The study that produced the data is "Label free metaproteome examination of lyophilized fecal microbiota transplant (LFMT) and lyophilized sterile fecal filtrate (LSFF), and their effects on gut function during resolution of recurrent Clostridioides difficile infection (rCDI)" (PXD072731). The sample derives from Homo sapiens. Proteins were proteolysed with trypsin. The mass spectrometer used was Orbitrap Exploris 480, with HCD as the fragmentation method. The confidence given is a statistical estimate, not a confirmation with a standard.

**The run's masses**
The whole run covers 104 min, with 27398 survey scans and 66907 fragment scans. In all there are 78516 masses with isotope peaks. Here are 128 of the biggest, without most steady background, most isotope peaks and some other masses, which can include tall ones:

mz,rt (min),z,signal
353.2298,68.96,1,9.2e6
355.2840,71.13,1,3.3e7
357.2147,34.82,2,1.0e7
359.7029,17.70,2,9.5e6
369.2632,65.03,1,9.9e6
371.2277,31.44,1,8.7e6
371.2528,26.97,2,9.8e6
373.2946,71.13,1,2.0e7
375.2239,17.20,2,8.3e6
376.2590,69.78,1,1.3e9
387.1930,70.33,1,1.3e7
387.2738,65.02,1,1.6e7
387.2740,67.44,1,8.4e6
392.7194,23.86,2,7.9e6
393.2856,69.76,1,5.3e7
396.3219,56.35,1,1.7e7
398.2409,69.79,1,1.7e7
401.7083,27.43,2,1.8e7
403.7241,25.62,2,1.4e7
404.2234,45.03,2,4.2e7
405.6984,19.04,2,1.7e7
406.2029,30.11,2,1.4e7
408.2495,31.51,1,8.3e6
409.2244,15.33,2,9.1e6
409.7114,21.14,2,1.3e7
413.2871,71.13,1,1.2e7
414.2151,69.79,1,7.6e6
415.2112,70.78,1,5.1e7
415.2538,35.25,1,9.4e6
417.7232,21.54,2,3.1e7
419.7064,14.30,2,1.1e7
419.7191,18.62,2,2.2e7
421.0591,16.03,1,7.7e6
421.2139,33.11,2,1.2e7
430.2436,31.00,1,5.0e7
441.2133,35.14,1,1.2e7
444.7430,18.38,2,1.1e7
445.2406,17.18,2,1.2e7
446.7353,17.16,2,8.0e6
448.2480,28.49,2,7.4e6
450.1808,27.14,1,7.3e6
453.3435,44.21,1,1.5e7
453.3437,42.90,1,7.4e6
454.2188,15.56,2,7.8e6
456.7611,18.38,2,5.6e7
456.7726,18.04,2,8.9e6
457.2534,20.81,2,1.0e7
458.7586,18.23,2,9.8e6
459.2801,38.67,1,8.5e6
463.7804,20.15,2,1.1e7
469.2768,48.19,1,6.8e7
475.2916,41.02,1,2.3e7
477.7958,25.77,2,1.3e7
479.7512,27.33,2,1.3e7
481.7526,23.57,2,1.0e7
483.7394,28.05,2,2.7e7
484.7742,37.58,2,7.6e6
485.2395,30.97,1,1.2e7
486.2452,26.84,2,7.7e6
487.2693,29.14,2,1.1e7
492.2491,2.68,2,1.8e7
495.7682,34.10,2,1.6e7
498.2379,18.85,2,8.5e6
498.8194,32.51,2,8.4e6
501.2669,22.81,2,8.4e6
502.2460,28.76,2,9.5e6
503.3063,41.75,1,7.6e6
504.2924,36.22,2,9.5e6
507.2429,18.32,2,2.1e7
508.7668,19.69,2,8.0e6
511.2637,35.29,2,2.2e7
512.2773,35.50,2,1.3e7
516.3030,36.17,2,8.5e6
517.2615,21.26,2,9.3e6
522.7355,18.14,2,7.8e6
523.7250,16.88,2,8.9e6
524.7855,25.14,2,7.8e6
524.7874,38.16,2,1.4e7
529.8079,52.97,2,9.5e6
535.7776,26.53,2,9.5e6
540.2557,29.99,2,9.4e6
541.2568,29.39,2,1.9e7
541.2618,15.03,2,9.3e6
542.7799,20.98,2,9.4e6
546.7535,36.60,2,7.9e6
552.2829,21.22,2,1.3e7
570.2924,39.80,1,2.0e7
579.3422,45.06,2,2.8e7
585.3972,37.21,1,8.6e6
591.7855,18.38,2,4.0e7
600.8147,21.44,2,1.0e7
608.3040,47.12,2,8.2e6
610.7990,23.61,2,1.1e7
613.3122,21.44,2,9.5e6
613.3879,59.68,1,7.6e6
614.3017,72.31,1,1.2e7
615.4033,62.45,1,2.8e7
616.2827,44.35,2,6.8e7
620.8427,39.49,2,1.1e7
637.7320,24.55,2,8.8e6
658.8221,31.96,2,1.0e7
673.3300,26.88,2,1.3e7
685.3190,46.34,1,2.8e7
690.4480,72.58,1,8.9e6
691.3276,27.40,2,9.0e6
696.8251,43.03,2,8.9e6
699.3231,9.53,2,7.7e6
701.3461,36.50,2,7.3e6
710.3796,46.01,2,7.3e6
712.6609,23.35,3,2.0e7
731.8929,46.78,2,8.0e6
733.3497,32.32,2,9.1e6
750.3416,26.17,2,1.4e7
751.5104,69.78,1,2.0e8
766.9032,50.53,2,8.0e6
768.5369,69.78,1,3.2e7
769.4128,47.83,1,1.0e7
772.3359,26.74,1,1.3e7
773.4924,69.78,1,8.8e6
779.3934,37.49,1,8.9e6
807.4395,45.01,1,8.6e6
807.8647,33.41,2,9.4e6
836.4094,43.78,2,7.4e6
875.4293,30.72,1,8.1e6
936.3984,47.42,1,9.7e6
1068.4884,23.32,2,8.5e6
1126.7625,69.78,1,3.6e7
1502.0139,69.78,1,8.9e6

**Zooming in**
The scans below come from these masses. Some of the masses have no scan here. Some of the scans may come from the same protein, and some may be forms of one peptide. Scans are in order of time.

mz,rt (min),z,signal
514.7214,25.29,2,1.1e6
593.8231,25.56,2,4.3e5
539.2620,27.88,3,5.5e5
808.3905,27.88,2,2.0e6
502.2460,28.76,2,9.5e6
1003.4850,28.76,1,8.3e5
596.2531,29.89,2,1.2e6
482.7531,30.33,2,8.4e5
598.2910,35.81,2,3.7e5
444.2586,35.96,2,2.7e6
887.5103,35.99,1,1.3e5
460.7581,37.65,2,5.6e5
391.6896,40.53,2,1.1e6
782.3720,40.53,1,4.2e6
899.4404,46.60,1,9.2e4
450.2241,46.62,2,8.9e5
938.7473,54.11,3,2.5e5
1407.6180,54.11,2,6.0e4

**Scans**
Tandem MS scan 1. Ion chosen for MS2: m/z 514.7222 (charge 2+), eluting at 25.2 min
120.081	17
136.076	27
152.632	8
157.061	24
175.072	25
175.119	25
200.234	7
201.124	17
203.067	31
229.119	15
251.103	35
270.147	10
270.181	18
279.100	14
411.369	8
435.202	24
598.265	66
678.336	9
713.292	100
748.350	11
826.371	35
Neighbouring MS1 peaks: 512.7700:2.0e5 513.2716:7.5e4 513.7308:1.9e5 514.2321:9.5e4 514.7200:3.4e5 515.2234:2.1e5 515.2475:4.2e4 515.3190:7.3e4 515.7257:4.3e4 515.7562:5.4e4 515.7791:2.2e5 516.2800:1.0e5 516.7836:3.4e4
Peptide: SDIDYMER (confidence 99%)
Interpreted peaks: y1 at 175.119, y3 at 435.202, y4 at 598.265, y5 at 713.292, y6 at 826.371, b2 at 203.067, a2 at 175.072, int. DI-CO at 201.124, int. DI at 229.119, int. DY-CO at 251.103, int. DY at 279.100, imm(Y) at 136.076

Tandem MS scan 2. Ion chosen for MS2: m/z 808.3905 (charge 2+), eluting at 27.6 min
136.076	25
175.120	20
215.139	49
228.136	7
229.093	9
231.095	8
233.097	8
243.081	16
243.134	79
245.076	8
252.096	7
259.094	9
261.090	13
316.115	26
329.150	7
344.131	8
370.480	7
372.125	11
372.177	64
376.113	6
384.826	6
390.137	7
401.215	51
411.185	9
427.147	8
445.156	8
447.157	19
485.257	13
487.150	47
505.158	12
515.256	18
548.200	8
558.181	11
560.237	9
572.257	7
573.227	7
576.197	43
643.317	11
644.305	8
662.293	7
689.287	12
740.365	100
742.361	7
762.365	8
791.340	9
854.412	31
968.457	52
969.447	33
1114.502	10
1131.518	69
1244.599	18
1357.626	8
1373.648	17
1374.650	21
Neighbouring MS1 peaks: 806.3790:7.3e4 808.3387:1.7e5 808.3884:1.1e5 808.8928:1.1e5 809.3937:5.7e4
Peptide: IEELYNNPQNPER (confidence 99%)
Interpreted peaks: y1 at 175.120, y3 at 401.215, y4 at 515.256, y5 at 643.317, y6 at 740.365, y7 at 854.412, y8 at 968.457, y9 at 1131.518, y10 at 1244.599, y11 at 1373.648, b2 at 243.134, b3 at 372.177, b4 at 485.257, b6 at 762.365, y9-NH3 at 1114.502, a2 at 215.139, int. NN at 229.093, int. EE at 259.094, imm(Y) at 136.076, y11 13C at 1374.650

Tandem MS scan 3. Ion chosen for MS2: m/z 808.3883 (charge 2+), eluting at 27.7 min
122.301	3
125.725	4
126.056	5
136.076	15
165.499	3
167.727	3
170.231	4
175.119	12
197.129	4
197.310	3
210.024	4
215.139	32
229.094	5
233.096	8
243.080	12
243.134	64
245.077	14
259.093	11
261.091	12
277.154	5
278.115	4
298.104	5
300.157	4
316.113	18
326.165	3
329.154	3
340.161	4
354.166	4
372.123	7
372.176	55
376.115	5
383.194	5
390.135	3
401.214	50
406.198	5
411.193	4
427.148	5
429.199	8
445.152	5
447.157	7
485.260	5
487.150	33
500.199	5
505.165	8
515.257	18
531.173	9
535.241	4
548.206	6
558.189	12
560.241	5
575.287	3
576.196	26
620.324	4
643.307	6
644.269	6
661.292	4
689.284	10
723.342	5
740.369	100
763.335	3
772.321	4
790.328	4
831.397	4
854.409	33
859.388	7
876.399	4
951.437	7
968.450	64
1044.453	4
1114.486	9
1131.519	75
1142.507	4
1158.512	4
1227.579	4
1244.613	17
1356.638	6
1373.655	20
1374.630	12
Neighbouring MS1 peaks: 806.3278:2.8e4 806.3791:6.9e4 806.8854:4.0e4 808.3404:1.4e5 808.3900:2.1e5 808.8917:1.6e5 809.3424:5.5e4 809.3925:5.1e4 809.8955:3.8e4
The same precursor as scan 2 and at about the same time. Shared peaks include scan 2's y4, y5, y6, y7, y8, y9, y10 and y11.
Peptide: IEELYNNPQNPER (confidence 99%)
Interpreted peaks: y1 at 175.119, y3 at 401.214, y4 at 515.257, y5 at 643.307, y6 at 740.369, y7 at 854.409, y8 at 968.450, y9 at 1131.519, y10 at 1244.613, y11 at 1373.655, b2 at 243.134, b3 at 372.176, b4 at 485.260, b7 at 876.399, y6-NH3 at 723.342, y8-NH3 at 951.437, y9-NH3 at 1114.486, y10-NH3 at 1227.579, b3-H2O at 354.166, b7-NH3 at 859.388, a2 at 215.139, int. NN at 229.094, int. EE at 259.093, int. LY at 277.154, int. YN at 278.115, int. NPQ at 340.161, int. ELY at 406.198, int. EELY at 535.241, imm(Y) at 136.076

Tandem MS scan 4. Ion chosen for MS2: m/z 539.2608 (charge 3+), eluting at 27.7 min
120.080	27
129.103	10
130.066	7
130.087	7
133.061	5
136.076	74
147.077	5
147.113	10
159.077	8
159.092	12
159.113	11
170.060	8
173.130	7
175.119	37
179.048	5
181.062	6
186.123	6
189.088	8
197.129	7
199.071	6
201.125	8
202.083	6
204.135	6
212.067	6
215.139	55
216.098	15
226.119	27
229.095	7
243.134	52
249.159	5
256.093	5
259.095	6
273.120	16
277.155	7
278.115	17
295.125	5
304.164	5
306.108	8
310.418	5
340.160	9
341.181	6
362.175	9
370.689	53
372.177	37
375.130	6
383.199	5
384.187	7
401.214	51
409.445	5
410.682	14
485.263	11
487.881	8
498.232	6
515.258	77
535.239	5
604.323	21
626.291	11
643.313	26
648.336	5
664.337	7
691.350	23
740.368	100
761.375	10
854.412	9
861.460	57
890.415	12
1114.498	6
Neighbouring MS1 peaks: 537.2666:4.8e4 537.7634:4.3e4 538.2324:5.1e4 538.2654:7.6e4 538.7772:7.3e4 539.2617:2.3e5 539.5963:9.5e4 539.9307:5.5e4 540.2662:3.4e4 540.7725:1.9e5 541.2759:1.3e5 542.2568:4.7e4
The same neutral mass as scan 3, at another charge and at about the same time. Recurring here: scan 3's b3, b4, y1, y3, y4, y5, y6 and y7.
Peptide: IEELYNNPQNPER (confidence 99%)
Interpreted peaks: y1 at 175.119, y2 at 304.164, y3 at 401.214, y4 at 515.258, y5 at 643.313, y6 at 740.368, y6^2+ at 370.689, y7 at 854.412, b2 at 243.134, b3 at 372.177, b4 at 485.263, y3-NH3 at 384.187, y4-NH3 at 498.232, y5-NH3 at 626.291, y6-NH3^2+ at 362.175, y9-NH3 at 1114.498, a2 at 215.139, int. PQ at 226.119, int. NN at 229.095, int. LY-CO at 249.159, int. LY at 277.155, int. YN at 278.115, int. NPQ at 340.160, int. EELY at 535.239, imm(Y) at 136.076

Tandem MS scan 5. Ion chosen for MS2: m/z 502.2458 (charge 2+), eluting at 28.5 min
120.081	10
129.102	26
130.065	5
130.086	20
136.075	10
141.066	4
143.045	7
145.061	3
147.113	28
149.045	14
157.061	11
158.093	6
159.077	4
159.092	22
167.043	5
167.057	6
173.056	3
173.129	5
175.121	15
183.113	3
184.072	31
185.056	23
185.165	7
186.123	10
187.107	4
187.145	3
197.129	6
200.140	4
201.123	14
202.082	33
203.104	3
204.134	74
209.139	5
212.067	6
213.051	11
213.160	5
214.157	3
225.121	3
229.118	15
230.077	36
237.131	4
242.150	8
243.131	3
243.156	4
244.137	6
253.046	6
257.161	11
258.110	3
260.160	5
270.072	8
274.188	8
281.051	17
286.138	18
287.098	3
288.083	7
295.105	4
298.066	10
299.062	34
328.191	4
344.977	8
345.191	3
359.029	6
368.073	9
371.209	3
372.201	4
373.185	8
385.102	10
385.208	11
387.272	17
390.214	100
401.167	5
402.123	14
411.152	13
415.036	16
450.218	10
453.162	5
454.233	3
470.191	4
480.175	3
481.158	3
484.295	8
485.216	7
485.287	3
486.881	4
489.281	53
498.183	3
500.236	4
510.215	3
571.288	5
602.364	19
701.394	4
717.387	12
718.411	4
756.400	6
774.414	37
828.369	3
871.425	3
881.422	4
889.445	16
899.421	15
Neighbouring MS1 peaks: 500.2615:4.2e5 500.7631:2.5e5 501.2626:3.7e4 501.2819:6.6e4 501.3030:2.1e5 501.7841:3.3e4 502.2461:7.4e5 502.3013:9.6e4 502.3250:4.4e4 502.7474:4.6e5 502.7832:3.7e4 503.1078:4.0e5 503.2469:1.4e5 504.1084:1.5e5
Peptide: NDGDIVWGK (confidence 99%)
Interpreted peaks: y1 at 147.113, y2 at 204.134, y3 at 390.214, y4 at 489.281, y5 at 602.364, y6 at 717.387, y7 at 774.414, y8 at 889.445, b2 at 230.077, b3 at 287.098, b4 at 402.123, y1-H2O at 129.102, y1-NH3 at 130.086, y2-H2O at 186.123, y2-NH3 at 187.107, y3-H2O at 372.201, y3-NH3 at 373.185, y7-H2O at 756.400, y8-H2O at 871.425, b2-H2O at 212.067, b2-NH3 at 213.051, b3-NH3 at 270.072, b4-NH3 at 385.102, b5-NH3 at 498.183, a2 at 202.082, int. DG-CO at 145.061, int. DG at 173.056, int. IV-CO at 185.165, int. DI-CO at 201.123, int. IV at 213.160, int. DI at 229.118, int. GDI at 286.138, int. DGD at 288.083, int. GDIV at 385.208, int. DGDI at 401.167, imm(W) at 159.092

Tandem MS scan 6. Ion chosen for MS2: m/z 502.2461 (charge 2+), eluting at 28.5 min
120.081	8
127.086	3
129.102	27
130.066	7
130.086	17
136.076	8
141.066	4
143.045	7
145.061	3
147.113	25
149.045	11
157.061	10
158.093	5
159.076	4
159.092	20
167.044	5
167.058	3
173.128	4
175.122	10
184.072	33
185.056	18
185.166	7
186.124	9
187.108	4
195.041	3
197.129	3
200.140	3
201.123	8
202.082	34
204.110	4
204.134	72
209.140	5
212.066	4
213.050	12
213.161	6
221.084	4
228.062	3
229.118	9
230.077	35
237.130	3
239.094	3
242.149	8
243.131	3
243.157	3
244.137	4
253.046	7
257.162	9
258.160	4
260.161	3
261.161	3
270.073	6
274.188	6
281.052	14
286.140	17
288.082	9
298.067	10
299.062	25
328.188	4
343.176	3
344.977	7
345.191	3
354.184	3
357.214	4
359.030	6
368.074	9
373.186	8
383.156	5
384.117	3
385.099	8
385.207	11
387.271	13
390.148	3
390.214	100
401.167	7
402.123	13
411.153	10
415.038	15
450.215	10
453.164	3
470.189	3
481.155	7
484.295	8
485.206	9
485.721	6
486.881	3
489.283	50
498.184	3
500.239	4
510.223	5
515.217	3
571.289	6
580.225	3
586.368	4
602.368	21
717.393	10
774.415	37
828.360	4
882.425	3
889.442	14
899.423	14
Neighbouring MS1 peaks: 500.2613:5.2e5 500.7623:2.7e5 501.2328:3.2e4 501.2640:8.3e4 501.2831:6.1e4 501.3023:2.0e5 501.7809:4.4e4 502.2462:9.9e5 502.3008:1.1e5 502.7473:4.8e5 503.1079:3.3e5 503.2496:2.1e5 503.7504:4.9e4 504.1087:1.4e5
Same precursor as scan 5 and at about the same time. Shared peaks include scan 5's y1, y2, y3, y4, y5, y6, y7 and y8.
Peptide: NDGDIVWGK (confidence 99%)
Interpreted peaks: y1 at 147.113, y2 at 204.134, y3 at 390.214, y4 at 489.283, y5 at 602.368, y6 at 717.393, y7 at 774.415, y8 at 889.442, b2 at 230.077, b4 at 402.123, y1-H2O at 129.102, y1-NH3 at 130.086, y2-H2O at 186.124, y2-NH3 at 187.108, y3-NH3 at 373.186, b2-H2O at 212.066, b2-NH3 at 213.050, b3-NH3 at 270.073, b4-H2O at 384.117, b4-NH3 at 385.099, b5-NH3 at 498.184, a2 at 202.082, int. IV-CO at 185.166, int. DI-CO at 201.123, int. IV at 213.161, int. DI at 229.118, int. GDI at 286.140, int. DGD at 288.082, int. DIV at 328.188, int. VWG at 343.176, int. GDIV at 385.207, int. DGDI at 401.167, imm(W) at 159.092

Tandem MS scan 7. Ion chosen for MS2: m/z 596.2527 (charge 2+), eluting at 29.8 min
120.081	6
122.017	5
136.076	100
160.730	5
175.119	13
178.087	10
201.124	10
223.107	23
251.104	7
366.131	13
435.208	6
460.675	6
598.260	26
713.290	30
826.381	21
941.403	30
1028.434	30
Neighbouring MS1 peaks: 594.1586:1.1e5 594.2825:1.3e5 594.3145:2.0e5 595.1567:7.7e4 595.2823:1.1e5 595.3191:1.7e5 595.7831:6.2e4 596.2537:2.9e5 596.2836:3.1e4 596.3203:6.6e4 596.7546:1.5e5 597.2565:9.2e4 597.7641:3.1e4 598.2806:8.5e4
Against scan 1, this peptide measures about 163.06 Da heavier. Recurring here: that scan's y1, y3, y4, y5 and y6. Shifted by that mass: scan 1's b2 to 366.131 (b3 here).
Peptide: YSDIDYMER (confidence 99%)
Interpreted peaks: y1 at 175.119, y3 at 435.208, y4 at 598.260, y5 at 713.290, y6 at 826.381, y7 at 941.403, y8 at 1028.434, b2 at 251.104, b3 at 366.131, a2 at 223.107, imm(Y) at 136.076

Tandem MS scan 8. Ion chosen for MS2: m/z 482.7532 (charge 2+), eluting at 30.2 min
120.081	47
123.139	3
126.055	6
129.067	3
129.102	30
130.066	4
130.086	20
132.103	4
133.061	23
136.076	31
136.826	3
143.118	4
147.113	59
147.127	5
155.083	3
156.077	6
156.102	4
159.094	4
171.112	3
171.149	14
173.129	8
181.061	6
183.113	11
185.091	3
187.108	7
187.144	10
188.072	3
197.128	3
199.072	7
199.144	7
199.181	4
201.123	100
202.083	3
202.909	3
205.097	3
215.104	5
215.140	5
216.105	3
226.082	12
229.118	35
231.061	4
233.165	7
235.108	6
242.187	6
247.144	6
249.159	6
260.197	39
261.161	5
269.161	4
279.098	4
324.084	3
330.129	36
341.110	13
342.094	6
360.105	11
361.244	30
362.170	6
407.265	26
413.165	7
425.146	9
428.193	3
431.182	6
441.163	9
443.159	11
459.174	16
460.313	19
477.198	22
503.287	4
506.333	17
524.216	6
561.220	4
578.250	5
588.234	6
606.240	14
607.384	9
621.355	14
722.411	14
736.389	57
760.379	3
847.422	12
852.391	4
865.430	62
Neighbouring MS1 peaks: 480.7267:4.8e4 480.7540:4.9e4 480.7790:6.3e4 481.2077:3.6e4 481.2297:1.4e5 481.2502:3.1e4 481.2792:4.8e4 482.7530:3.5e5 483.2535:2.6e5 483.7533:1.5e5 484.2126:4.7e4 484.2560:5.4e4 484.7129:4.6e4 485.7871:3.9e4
Peptide: VEDDVFIK (confidence 99%)
Interpreted peaks: y1 at 147.113, y2 at 260.197, y3 at 407.265, y4 at 506.333, y5 at 621.355, y6 at 736.389, y7 at 865.430, b2 at 229.118, b4 at 459.174, y1-H2O at 129.102, y1-NH3 at 130.086, y2-H2O at 242.187, y7-H2O at 847.422, b4-H2O at 441.163, a2 at 201.123, int. DV-CO at 187.108, int. DV at 215.104, int. DD at 231.061, int. FI-CO at 233.165, int. VF at 247.144, int. FI at 261.161, int. DDV at 330.129, int. EDD-H2O at 342.094, int. EDD at 360.105, int. DVF at 362.170, int. DDVF at 477.198, imm(F) at 120.081

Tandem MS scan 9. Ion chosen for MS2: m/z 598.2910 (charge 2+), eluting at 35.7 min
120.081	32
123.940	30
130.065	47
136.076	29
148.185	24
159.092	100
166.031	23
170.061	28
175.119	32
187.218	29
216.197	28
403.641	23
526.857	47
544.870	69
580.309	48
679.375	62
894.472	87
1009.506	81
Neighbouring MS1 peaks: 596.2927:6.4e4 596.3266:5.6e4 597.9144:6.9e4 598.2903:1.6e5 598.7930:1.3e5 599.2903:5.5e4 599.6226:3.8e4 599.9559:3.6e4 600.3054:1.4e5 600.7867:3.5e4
Peptide: WDSQVELYR (confidence 99%)
Interpreted peaks: y1 at 175.119, y4 at 580.309, y5 at 679.375, y7 at 894.472, y8 at 1009.506, imm(Y) at 136.076, imm(W) at 159.092

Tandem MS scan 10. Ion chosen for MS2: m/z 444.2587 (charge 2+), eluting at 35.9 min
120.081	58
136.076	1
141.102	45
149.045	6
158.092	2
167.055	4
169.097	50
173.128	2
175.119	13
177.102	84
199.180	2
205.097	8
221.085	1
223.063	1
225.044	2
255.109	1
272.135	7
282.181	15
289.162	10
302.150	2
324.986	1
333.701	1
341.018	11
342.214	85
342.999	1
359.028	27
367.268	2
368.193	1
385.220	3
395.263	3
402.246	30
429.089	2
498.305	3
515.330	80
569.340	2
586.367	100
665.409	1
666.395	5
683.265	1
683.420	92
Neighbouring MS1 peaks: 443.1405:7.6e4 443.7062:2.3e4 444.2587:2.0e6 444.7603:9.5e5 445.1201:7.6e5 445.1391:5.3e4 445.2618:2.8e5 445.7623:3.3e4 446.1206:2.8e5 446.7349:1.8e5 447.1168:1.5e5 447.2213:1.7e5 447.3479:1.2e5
Peptide: GFPALINR (confidence 99%)
Interpreted peaks: y1 at 175.119, y2 at 289.162, y3 at 402.246, y4 at 515.330, y5 at 586.367, y6 at 683.420, y6^2+ at 342.214, b2 at 205.097, b3 at 302.150, y1-NH3 at 158.092, y2-NH3 at 272.135, y3-NH3 at 385.220, y4-NH3 at 498.305, y5-NH3 at 569.340, y6-NH3 at 666.395, y6-NH3^2+ at 333.701, a2 at 177.102, int. PA-CO at 141.102, int. PA at 169.097, int. PAL at 282.181, int. PALI at 395.263, imm(F) at 120.081

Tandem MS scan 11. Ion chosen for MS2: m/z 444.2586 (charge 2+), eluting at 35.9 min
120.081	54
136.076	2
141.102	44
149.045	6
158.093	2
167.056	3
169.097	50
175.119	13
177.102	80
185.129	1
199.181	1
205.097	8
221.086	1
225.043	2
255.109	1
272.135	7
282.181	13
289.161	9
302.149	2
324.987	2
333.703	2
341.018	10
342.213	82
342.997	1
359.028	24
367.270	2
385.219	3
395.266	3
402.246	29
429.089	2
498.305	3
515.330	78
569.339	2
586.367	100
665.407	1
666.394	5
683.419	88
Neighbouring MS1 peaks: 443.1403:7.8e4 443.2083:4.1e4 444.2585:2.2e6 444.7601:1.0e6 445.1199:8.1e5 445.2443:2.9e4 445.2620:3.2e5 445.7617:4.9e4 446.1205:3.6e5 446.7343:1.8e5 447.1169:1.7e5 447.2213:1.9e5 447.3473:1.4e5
The same precursor as scan 10 and at about the same time. Recurring here: that scan's b3, y1, y2, y3, y4, y5, y6 and y6^2+.
Peptide: GFPALINR (confidence 99%)
Interpreted peaks: y1 at 175.119, y2 at 289.161, y3 at 402.246, y4 at 515.330, y5 at 586.367, y6 at 683.419, y6^2+ at 342.213, b2 at 205.097, b3 at 302.149, y1-NH3 at 158.093, y2-NH3 at 272.135, y3-NH3 at 385.219, y4-NH3 at 498.305, y5-NH3 at 569.339, y6-NH3 at 666.394, y6-NH3^2+ at 333.703, a2 at 177.102, int. PA-CO at 141.102, int. PA at 169.097, int. AL at 185.129, int. PAL at 282.181, int. PALI at 395.266, imm(F) at 120.081

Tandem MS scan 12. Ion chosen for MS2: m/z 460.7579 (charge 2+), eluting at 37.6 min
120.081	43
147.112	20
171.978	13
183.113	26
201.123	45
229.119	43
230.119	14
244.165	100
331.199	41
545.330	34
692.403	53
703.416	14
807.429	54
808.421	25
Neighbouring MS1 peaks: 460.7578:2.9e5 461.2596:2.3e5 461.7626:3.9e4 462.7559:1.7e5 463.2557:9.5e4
Peptide: LDFTLSPK (confidence 99%)
Interpreted peaks: y1 at 147.112, y2 at 244.165, y3 at 331.199, y5 at 545.330, y6 at 692.403, y7 at 807.429, b2 at 229.119, a2 at 201.123, imm(F) at 120.081

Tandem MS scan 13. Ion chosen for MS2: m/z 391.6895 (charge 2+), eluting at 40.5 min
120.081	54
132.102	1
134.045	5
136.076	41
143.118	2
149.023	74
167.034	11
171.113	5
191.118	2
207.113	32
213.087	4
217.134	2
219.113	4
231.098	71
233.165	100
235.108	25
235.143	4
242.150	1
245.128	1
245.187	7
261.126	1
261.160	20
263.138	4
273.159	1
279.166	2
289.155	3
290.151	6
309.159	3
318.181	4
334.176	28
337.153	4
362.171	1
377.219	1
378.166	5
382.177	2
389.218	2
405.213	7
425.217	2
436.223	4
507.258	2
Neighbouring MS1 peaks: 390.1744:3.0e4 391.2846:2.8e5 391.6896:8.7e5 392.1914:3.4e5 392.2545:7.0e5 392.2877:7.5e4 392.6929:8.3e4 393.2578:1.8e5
Peptide: AYVAFPD (confidence 95%)
Interpreted peaks: y1 at 134.045, y2 at 231.098, y3 at 378.166, b2 at 235.108, b3 at 334.176, b4 at 405.213, y2-H2O at 213.087, a2 at 207.113, a4 at 377.219, int. VA-CO at 143.118, int. VA at 171.113, int. AF-CO at 191.118, int. FP-CO at 217.134, int. AF at 219.113, int. YV-CO at 235.143, int. FP at 245.128, int. YV at 263.138, int. VAF at 318.181, imm(F) at 120.081, imm(Y) at 136.076

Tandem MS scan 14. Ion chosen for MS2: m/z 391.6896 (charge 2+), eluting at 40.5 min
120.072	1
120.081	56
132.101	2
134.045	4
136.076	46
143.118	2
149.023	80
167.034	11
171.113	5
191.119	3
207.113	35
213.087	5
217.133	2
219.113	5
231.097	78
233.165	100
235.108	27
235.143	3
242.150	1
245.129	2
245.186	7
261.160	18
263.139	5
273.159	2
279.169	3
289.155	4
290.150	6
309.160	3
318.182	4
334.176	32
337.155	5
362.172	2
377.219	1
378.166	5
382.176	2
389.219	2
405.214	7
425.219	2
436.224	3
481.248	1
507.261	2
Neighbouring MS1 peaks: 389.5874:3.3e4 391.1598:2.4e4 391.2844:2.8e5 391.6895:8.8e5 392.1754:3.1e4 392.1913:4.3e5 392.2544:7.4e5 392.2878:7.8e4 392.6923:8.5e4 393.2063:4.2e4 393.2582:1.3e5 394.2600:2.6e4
The same precursor as scan 13 and at about the same time. Shared peaks include scan 13's b2, b3, b4, y1, y2 and y3.
Peptide: AYVAFPD (confidence 95%)
Interpreted peaks: y1 at 134.045, y2 at 231.097, y3 at 378.166, b2 at 235.108, b3 at 334.176, b4 at 405.214, y2-H2O at 213.087, a2 at 207.113, a4 at 377.219, int. VA-CO at 143.118, int. VA at 171.113, int. AF-CO at 191.119, int. FP-CO at 217.133, int. AF at 219.113, int. YV-CO at 235.143, int. FP at 245.129, int. YV at 263.139, int. VAF at 318.182, int. YVAF at 481.248, imm(F) at 120.081, imm(Y) at 136.076

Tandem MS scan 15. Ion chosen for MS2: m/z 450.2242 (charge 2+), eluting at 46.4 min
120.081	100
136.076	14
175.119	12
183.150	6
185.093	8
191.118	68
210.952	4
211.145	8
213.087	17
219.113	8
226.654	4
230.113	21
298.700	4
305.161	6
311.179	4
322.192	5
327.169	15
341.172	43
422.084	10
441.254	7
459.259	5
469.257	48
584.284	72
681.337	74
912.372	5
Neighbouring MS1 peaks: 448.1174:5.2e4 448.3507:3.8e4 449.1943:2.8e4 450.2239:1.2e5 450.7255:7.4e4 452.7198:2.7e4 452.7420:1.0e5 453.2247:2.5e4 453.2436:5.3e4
Peptide: AFPDFFR (confidence 99%)
Interpreted peaks: y1 at 175.119, y3 at 469.257, y4 at 584.284, y5 at 681.337, y5^2+ at 341.172, b2 at 219.113, y2-NH3 at 305.161, a2 at 191.118, int. PD-CO at 185.093, int. PD at 213.087, imm(F) at 120.081

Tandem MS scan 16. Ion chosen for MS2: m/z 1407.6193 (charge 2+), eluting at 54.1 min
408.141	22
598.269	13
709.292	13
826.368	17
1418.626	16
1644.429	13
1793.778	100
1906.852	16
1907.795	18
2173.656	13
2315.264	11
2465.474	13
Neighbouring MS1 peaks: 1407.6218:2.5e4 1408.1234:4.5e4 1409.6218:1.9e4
Peptide: YDEMVAAQIPYDVQYSDIDYMER (confidence 90%)
Interpreted peaks: y4 at 598.269, y6 at 826.368, y11 at 1418.626, y14 at 1793.778, y15 at 1906.852, b3 at 408.141, b6 at 709.292

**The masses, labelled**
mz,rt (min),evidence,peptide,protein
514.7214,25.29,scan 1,SDIDYMER,MGAM
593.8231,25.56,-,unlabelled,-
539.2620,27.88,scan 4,IEELYNNPQNPER,MGAM
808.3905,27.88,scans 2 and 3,IEELYNNPQNPER,MGAM
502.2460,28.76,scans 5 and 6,NDGDIVWGK,MGAM
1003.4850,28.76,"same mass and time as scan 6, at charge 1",NDGDIVWGK,MGAM
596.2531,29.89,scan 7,YSDIDYMER,MGAM
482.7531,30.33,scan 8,VEDDVFIK,MGAM
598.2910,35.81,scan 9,WDSQVELYR,MGAM
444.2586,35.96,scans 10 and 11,GFPALINR,MGAM
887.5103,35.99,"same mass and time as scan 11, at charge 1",GFPALINR,MGAM
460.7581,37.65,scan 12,LDFTLSPK,MGAM
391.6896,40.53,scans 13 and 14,AYVAFPD,MGAM (or a close relative)
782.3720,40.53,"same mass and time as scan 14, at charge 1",AYVAFPD,MGAM (or a close relative)
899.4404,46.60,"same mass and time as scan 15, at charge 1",AFPDFFR,MGAM (or a close relative)
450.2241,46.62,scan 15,AFPDFFR,MGAM (or a close relative)
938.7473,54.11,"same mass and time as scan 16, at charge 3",YDEMVAAQIPYDVQYSDIDYMER,MGAM
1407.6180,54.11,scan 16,YDEMVAAQIPYDVQYSDIDYMER,MGAM

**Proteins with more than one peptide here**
- Scans 1, 2, 3, 4, 5, 6, 7, 8, 9, 10, 11, 12, 13, 14, 15 and 16: 11 peptides of Maltase-glucoamylase (MGAM, O43451). These scans cover residues 1263-1285, 1287-1294, 1297-1304, 1335-1342, 1345-1353, 1369-1387 and 1398-1410 of its 2753 residues. 2 of the peptides could also come from a close relative.